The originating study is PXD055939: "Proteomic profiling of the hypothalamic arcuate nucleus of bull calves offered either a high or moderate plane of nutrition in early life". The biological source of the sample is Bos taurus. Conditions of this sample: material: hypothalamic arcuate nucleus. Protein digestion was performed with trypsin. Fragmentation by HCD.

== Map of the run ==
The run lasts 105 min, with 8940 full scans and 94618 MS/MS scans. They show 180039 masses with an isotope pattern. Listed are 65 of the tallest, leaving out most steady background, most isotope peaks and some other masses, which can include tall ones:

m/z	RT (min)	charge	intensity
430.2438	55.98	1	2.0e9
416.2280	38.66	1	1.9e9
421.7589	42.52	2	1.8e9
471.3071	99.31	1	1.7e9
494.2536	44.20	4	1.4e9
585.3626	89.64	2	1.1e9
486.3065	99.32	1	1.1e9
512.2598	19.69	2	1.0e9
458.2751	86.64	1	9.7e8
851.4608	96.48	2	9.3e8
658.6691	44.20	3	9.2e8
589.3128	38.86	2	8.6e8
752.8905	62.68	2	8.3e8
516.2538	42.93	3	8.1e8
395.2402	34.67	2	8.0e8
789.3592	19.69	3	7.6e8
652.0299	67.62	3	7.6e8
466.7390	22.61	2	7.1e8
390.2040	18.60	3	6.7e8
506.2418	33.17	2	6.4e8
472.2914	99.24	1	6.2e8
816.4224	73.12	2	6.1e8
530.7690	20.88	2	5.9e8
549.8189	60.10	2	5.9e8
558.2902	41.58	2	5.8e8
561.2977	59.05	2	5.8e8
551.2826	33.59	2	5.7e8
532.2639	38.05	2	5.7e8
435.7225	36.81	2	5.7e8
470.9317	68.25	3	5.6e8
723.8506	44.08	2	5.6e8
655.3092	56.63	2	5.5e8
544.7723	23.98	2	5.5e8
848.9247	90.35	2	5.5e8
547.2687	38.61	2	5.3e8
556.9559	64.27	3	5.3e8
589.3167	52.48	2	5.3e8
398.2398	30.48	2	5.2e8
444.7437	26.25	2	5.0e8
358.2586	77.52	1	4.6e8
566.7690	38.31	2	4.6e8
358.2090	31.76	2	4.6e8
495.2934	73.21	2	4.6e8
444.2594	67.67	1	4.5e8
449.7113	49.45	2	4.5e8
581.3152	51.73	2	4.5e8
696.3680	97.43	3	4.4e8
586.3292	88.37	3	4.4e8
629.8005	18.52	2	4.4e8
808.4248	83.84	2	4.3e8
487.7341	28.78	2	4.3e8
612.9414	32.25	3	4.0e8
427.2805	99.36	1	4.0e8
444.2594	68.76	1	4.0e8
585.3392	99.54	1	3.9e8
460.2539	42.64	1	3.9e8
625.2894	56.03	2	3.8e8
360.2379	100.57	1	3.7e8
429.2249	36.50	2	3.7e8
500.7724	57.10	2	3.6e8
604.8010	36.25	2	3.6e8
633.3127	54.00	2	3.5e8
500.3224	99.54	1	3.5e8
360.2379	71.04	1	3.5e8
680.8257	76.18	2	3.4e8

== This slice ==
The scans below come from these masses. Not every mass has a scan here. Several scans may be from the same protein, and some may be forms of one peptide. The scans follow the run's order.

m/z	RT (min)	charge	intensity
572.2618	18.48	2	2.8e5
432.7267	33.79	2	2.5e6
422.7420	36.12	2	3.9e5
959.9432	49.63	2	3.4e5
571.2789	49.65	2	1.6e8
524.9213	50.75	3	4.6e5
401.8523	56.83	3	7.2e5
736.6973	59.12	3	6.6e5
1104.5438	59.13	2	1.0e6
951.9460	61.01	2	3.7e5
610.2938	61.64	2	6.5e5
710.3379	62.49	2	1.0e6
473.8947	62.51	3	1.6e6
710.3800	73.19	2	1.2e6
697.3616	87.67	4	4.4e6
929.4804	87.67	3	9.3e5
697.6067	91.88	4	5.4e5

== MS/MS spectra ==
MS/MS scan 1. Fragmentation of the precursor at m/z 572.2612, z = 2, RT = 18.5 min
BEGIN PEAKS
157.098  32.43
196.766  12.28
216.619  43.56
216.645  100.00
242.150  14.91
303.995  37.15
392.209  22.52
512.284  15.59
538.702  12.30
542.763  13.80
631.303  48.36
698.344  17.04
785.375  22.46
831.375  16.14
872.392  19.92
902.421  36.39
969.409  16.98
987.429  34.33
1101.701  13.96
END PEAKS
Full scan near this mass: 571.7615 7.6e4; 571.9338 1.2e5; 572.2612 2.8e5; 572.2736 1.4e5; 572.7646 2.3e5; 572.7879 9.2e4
Fragment matches: 698.34 = y6, 785.38 = y7 +S, 872.39 = y8 +S, 987.43 = y9 +D, 157.10 = b2 +GV, 969.41 = y9-H2O
Possible identities:
1. GVDSSGETTYK (probable)

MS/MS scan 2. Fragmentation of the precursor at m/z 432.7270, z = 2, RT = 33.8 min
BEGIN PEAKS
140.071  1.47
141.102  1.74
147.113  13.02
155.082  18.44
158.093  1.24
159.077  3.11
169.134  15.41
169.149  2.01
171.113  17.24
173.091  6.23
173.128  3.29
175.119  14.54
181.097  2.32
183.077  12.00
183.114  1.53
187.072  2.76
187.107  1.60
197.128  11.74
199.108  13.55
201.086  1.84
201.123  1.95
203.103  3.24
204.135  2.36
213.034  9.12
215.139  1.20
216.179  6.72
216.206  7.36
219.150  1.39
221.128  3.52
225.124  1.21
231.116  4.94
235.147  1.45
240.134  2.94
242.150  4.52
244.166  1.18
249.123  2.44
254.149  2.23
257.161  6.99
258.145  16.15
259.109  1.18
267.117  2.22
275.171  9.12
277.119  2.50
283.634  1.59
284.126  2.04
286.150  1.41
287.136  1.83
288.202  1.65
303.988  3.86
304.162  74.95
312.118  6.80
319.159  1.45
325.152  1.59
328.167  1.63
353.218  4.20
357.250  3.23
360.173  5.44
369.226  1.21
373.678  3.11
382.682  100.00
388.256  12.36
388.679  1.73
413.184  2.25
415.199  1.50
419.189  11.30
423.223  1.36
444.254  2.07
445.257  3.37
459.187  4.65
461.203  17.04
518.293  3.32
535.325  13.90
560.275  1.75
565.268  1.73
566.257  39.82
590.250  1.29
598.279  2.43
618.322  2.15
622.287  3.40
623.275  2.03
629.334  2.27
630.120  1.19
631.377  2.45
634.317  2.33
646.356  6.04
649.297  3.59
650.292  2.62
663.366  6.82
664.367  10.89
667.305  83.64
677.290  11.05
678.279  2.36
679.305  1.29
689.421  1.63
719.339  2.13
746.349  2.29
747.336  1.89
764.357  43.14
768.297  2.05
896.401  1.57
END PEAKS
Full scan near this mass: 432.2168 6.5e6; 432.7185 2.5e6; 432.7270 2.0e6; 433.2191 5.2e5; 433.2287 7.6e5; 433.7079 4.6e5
Fragment matches: 147.11 = y1 +K, 275.17 = y2 +Q, 388.26 = y3 +L, 535.33 = y4 +F, 664.37 = y5 +E, 201.09 = b2 +EA, 257.16 = y2-H2O, 258.15 = y2-NH3, 518.29 = y4-NH3, 646.36 = y5-H2O, 183.08 = b2-H2O, 312.12 = b3-H2O, 459.19 = b4-H2O, 173.09 = a2
Possible identities:
1. EAEFLQK (probable)

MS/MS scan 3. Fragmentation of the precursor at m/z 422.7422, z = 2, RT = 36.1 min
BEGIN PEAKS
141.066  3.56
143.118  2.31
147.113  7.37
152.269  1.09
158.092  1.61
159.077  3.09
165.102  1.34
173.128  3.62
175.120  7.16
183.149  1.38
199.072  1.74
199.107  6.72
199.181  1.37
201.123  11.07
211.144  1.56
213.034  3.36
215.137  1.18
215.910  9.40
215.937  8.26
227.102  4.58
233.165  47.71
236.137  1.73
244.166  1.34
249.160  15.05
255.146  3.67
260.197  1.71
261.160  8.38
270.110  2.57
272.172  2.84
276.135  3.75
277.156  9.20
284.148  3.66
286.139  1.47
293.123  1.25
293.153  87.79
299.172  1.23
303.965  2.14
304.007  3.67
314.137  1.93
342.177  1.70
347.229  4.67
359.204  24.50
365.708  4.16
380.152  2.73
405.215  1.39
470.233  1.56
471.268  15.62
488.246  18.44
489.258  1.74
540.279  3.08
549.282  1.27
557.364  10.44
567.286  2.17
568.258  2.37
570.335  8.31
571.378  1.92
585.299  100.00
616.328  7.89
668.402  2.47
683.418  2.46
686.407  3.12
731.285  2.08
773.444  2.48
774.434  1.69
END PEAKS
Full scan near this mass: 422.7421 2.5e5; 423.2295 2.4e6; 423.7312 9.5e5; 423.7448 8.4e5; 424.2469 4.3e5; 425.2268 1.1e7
Fragment matches: 147.11 = y1 +K, 260.20 = y2 +L, 347.23 = y3 +S, 557.36 = y5 +PI, 686.41 = y6 +E, 773.44 = y7 +S, 159.08 = b2 +AS, 668.40 = y6-H2O, 141.07 = b2-H2O, 270.11 = b3-H2O, 314.14 = internal SEP
Possible identities:
1. ASEPISLK (secure)

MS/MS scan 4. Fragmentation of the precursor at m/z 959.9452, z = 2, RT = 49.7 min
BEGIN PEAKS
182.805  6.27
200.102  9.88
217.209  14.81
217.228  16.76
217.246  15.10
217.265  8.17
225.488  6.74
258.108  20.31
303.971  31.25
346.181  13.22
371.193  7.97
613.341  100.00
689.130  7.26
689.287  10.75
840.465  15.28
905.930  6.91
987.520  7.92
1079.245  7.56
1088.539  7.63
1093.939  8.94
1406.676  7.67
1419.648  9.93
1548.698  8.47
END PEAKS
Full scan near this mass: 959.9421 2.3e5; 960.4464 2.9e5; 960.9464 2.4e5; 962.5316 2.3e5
Fragment matches: 346.18 = y3 +NGR, 613.34 = y6 +PAV, 840.47 = y9 +GGI, 987.52 = y10 +M(+15.99), 1088.54 = y11 +T, 1419.65 = y14 +TDD, 1548.70 = y15 +E, 258.11 = b3 +GEA, 371.19 = b4 +I
Possible identities:
1. GEAIETDDTM(+15.99)GGIPAVNGR (probable)

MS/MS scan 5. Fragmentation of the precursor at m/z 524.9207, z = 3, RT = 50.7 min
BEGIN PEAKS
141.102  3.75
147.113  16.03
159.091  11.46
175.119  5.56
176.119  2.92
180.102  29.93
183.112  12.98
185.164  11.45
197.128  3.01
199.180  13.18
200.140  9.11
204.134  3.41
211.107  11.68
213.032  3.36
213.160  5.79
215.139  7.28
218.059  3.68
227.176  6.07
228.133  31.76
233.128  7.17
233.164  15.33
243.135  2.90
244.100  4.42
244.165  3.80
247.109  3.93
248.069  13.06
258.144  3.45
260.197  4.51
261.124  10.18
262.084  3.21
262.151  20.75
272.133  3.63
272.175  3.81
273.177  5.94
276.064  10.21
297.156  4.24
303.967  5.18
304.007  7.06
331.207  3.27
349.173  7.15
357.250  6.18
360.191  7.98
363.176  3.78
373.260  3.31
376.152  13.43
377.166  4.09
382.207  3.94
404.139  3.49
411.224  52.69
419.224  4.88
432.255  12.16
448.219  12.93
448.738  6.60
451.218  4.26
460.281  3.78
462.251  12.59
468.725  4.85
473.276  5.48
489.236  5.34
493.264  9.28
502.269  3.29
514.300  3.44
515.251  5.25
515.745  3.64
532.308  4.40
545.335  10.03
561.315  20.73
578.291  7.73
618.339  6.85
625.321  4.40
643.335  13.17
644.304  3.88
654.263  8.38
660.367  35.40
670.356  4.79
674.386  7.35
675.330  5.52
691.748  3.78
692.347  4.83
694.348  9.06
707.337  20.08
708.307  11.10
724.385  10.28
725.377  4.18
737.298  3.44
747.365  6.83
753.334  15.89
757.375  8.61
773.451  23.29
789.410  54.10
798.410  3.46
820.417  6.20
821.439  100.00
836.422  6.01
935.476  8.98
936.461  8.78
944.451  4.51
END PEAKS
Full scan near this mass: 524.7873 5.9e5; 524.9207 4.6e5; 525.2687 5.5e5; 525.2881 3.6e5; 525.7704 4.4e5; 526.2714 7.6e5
Fragment matches: 147.11 = y1 +K, 260.20 = y2 +I, 578.29 = y5 +M(+15.99)NG, 707.34 = y6 +E, 820.42 = y7 +I, 654.26 = b5, 753.33 = b6 +V, 377.17 = b6^2, 514.30 = y5-CH4SO, 643.34 = y6-CH4SO, 489.24 = b8-H2O^2, 159.09 = imm(W)
Possible identities:
1. NWHTDVIEM(+15.99)NGIK (probable)
Apparently also in the isolation window: FLEQLSGAGK (2+), giving 204.13 = y2, 419.22 = y5, 532.31 = y6, 660.37 = y7, 789.41 = y8

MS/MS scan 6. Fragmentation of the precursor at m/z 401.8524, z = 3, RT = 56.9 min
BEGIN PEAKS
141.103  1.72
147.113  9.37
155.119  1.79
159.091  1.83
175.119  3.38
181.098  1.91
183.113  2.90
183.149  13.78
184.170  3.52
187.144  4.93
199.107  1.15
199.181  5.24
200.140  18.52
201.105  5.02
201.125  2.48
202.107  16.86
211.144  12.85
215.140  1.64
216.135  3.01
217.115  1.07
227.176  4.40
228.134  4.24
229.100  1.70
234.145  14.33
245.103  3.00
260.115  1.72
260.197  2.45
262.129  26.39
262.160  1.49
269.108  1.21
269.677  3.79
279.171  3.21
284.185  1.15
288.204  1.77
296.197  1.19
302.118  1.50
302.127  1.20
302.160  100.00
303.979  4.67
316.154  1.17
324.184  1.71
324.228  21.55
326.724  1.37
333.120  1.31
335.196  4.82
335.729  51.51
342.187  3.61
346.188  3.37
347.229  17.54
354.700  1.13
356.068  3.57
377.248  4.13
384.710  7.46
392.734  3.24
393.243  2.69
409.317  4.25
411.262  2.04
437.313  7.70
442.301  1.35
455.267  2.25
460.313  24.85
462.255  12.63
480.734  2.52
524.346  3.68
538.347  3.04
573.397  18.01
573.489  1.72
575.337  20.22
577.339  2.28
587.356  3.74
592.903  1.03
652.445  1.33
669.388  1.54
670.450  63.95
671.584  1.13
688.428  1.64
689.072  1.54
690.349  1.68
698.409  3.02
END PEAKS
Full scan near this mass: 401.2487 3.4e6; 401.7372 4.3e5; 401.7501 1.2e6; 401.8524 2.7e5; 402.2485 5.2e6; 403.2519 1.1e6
Fragment matches: 175.12 = y1 +R, 288.20 = y2 +L, 538.35 = y4 +HL, 269.68 = y4^2, 669.39 = y5 +M, 335.20 = y5^2, 480.73 = y7^2 +C(+57.02)M
Possible identities:
1. ENC(+57.02)MMHLLR (probable)
Apparently also in the isolation window: MPILISK (2+), giving 147.11 = y1, 229.10 = b2, 234.15 = y2, 342.19 = b3, 347.23 = y3, 455.27 = b4, 460.31 = y4, 573.40 = y5, 670.45 = y6

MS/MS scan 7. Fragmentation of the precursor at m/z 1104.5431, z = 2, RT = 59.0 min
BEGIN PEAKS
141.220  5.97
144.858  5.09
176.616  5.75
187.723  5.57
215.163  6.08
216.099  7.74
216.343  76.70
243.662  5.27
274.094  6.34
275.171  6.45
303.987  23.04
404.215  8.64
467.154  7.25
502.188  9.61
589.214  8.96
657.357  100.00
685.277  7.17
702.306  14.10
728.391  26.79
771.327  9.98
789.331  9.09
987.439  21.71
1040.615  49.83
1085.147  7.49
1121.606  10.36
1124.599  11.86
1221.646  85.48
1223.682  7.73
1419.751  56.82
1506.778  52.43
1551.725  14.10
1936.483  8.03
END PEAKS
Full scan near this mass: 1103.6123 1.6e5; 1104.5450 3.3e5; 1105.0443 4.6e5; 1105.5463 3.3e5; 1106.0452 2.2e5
Fragment matches: 275.17 = y3 +AGK, 404.22 = y4 +E, 657.36 = y7 +PGV, 728.39 = y8 +A, 1124.60 = y12, 1221.65 = y13 +P, 1419.75 = y15 +PT, 1506.78 = y16 +S, 216.10 = b2 +SQ, 502.19 = b6, 589.21 = b7 +S, 702.31 = b8 +I, 789.33 = b9 +S, 987.44 = b11 +PT, 1551.73 = b17, 685.28 = b8-NH3, 771.33 = b9-H2O
Possible identities:
1. SQGGGDSISPTPPEGLAPGVEAGK (probable)

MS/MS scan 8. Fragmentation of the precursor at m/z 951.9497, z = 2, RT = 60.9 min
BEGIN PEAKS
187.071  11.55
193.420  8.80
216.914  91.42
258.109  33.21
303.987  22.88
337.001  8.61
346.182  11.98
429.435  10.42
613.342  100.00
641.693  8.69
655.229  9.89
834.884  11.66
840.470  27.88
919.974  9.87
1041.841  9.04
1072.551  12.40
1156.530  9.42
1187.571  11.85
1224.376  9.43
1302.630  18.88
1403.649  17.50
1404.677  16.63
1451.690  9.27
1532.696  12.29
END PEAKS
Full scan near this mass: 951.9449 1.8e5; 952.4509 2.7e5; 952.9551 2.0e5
Against scan 4, this peptide measures about 15.99 Da lighter. The peaks in common include that scan's b3, y3, y6 and y9. Moved by the same mass: that scan's y11 to 1072.55, y14 to 1403.65, y15 to 1532.70.
Fragment matches: 346.18 = y3 +NGR, 613.34 = y6 +PAV, 840.47 = y9 +GGI, 1072.55 = y11 +TM, 1187.57 = y12 +D, 1302.63 = y13 +D, 1403.65 = y14 +T, 1532.70 = y15 +E, 187.07 = b2 +GE, 258.11 = b3 +A
Possible identities:
1. GEAIETDDTMGGIPAVNGR (secure)

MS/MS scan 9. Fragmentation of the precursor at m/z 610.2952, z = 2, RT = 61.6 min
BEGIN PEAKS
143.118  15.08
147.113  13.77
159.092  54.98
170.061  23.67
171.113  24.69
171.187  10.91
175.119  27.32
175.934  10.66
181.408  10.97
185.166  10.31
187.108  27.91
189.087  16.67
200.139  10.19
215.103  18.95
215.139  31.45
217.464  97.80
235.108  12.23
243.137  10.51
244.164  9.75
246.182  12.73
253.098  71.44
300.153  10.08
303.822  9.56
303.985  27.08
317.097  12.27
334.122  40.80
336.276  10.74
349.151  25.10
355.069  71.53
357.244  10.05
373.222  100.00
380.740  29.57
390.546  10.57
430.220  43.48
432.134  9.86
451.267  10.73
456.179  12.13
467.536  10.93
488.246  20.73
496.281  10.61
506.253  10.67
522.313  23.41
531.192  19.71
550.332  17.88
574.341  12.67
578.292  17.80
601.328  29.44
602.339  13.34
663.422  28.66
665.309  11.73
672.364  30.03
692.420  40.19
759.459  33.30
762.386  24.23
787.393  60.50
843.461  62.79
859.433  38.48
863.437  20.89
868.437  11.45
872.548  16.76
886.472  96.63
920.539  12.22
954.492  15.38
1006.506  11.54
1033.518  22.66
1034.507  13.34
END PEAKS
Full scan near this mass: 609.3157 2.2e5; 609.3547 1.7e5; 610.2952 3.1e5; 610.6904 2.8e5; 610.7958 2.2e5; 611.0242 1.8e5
Fragment matches: 175.12 = y1 +R, 373.22 = y3 +PT, 488.25 = y4 +D, 601.33 = y5 +I, 672.36 = y6 +A, 787.39 = y7 +D, 886.47 = y8 +V, 1033.52 = y9 +M(+15.99), 334.12 = b2 +WM(+15.99), 868.44 = y8-H2O, 578.29 = precursor-CH4SO^2, 300.15 = internal DAI, 159.09 = imm(W)
Possible identities:
1. WM(+15.99)VDAIDPTR (secure)

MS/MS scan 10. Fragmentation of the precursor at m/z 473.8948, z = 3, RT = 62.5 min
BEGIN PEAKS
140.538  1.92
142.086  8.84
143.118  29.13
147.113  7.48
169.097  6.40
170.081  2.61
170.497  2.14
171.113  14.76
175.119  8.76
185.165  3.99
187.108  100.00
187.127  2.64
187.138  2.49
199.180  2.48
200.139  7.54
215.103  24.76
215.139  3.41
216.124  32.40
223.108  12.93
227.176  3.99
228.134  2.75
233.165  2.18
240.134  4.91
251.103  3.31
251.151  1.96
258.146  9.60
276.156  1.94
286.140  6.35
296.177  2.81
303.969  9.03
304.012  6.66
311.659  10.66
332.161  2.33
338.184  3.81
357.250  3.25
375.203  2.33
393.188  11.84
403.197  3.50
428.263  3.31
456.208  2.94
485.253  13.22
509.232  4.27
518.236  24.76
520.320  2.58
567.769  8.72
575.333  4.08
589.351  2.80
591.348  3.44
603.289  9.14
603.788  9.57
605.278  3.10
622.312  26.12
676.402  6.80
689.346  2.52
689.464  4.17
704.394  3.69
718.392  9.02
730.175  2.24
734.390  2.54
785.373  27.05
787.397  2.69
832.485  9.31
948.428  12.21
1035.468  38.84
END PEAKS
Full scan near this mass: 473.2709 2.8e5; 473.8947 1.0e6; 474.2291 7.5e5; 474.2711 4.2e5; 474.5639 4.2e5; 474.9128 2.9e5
Fragment matches: 175.12 = y1 +R, 338.18 = y2 +Y, 485.25 = y3 +F, 622.31 = y4 +H, 311.66 = y4^2, 785.37 = y5 +Y, 393.19 = y5^2, 948.43 = y6 +Y, 1035.47 = y7 +S, 518.24 = y7^2, 567.77 = y8^2 +V, 603.29 = y9^2 +A, 215.10 = b2 +DV, 286.14 = b3 +A, 605.28 = y4-NH3, 509.23 = y7-H2O^2, 187.11 = a2, 258.15 = a3, 143.12 = internal VA-CO, 171.11 = internal VA, 223.11 = internal SY-CO, 251.10 = internal SY, 603.79 = y9^2 isotope
Possible identities:
1. DVAVSYYHFYR (secure)

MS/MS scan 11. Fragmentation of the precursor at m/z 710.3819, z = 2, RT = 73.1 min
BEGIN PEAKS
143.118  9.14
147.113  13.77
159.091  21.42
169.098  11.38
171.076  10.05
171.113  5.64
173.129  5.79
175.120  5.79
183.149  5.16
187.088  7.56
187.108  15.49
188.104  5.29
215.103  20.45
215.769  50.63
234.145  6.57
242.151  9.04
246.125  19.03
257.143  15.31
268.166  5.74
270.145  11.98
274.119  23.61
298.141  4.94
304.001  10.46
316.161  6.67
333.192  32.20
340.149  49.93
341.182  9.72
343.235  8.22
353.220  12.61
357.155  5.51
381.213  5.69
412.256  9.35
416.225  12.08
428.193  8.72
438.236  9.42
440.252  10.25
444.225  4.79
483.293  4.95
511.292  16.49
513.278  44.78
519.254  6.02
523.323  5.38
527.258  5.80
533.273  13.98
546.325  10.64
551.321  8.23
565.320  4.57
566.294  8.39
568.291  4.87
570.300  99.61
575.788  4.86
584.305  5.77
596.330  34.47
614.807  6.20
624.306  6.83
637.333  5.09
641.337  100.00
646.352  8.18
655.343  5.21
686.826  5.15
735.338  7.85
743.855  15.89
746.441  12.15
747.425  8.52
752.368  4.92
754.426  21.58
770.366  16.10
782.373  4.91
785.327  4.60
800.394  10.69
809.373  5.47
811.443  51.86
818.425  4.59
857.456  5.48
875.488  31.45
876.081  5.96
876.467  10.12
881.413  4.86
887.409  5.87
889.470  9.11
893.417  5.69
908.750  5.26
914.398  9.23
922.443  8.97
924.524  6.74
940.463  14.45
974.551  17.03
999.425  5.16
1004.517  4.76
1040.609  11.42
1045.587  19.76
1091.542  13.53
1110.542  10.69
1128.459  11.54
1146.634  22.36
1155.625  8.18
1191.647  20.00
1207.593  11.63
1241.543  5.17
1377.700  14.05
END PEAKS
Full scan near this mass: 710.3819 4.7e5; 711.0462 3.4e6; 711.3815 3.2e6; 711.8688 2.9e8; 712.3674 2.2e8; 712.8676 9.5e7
Fragment matches: 147.11 = y1 +K, 234.15 = y2 +S, 546.33 = y5 +AQI, 746.44 = y7 +TV, 875.49 = y8 +E, 974.55 = y9 +V, 1045.59 = y10 +A, 1146.63 = y11 +T, 274.12 = b2 +SW, 357.16 = b3-H2O, 428.19 = b4-H2O, 527.26 = b5-H2O, 246.13 = a2, 159.09 = imm(W)
Possible identities:
1. SWTAVETVAQISK (probable)
Apparently also in the isolation window: VDTVNHM(+15.99)ADELINSGHSDAATIAEWK (4+), giving 215.10 = b2, 333.19 = y2, 533.27 = y4, 646.35 = y5, 999.43 = b9, 1091.54 = y10, 1128.46 = b10, 1241.54 = b11

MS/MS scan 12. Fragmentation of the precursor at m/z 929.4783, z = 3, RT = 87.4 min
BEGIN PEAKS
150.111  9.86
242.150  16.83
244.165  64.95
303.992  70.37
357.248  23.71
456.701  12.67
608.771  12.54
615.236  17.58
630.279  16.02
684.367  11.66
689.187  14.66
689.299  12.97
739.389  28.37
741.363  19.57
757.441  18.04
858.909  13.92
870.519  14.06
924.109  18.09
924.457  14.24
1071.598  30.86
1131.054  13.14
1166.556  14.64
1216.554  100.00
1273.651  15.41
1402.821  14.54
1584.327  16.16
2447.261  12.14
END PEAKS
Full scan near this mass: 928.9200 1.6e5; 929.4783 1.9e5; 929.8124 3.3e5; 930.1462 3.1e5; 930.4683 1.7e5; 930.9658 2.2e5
Fragment matches: 244.17 = y2 +PK, 357.25 = y3 +L, 757.44 = y7, 870.52 = y8 +L, 1071.60 = y10 +NS, 242.15 = b2 +IQ, 739.39 = b6, 741.36 = b12^2
Possible identities:
1. IQFHNVKPEC(+57.02)LDAYNSLTEAVLPK (probable)

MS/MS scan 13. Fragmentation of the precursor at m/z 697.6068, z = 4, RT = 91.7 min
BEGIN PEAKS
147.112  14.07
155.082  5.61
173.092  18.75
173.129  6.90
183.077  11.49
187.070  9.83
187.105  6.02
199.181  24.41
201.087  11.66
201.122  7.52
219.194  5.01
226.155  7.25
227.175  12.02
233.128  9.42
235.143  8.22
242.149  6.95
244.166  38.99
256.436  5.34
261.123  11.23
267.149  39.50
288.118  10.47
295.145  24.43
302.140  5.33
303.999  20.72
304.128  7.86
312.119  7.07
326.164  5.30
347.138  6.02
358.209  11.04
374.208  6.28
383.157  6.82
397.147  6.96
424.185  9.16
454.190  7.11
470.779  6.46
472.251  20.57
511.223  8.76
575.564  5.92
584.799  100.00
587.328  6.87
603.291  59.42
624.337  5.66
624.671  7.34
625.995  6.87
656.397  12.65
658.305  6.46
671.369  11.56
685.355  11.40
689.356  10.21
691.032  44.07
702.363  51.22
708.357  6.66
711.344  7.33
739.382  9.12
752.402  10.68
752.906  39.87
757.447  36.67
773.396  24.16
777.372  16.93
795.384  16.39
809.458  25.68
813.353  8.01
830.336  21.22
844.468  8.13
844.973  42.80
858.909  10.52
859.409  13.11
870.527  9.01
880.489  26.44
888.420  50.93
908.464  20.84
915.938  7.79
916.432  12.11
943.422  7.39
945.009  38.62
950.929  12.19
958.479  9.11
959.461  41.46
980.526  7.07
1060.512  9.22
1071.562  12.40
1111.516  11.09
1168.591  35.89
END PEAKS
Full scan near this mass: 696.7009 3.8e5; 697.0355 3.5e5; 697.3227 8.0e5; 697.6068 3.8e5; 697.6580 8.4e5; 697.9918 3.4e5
Relative to scan 12, this peptide measures about 0.99 Da heavier. The peaks in common include scan 12's b2, y2, y7 and y8.
Fragment matches: 147.11 = y1 +K, 244.17 = y2 +P, 656.40 = y6, 757.45 = y7 +T, 870.53 = y8 +L, 242.15 = b2 +IQ, 777.37 = b13^2, 858.91 = b14^2 +Y, 915.94 = b15^2 +N, 959.46 = b16^2 +S, 711.34 = b18^3 +LT, 226.16 = y2-H2O, 470.78 = y9-NH3^2, 702.36 = y13-NH3^2, 950.93 = b16-NH3^2, 859.41 = b14^2 isotope, 916.43 = b15^2 isotope
Possible identities:
1. IQFHN(+0.98)VKPEC(+57.02)LDAYNSLTEAVLPK (uncertain)

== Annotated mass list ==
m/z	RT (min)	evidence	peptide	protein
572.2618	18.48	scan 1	GVDSSGETTYK	a variant or close relative of PIP5K1C
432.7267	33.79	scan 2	EAEFLQK	PIP5K1C
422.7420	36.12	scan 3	ASEPISLK	LMO7
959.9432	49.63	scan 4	GEAIETDDTM(+15.99)GGIPAVNGR	PIP5K1C
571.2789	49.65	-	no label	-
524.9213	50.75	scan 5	NWHTDVIEM(+15.99)NGIK	ABR
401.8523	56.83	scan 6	ENC(+57.02)MMHLLR	ABR
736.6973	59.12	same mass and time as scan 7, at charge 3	SQGGGDSISPTPPEGLAPGVEAGK	ABR
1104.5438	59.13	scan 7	SQGGGDSISPTPPEGLAPGVEAGK	ABR
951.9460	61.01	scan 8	GEAIETDDTMGGIPAVNGR	PIP5K1C
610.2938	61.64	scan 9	WM(+15.99)VDAIDPTR	ATAD1
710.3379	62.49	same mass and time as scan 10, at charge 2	DVAVSYYHFYR	SULT1A1
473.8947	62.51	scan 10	DVAVSYYHFYR	SULT1A1
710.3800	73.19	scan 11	SWTAVETVAQISK	MHC class I antigen (A0A7S6NJ38)
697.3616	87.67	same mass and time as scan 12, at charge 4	IQFHNVKPEC(+57.02)LDAYNSLTEAVLPK	NIPSNAP1
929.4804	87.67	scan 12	IQFHNVKPEC(+57.02)LDAYNSLTEAVLPK	NIPSNAP1
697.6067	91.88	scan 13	IQFHN(+0.98)VKPEC(+57.02)LDAYNSLTEAVLPK (uncertain)	NIPSNAP1, if the peptide is right

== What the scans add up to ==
- Scans 1, 2, 4 and 8: 3 peptides of Phosphatidylinositol-4-phosphate 5-kinase type 1 gamma (PIP5K1C, A0A3Q1MBL1) or of its close relatives.
- Scans 5, 6 and 7: 3 peptides of Active breakpoint cluster region-related protein (ABR, A6QNS3). These scans cover residues 64-87, 607-619 and 754-762 of its 859 residues.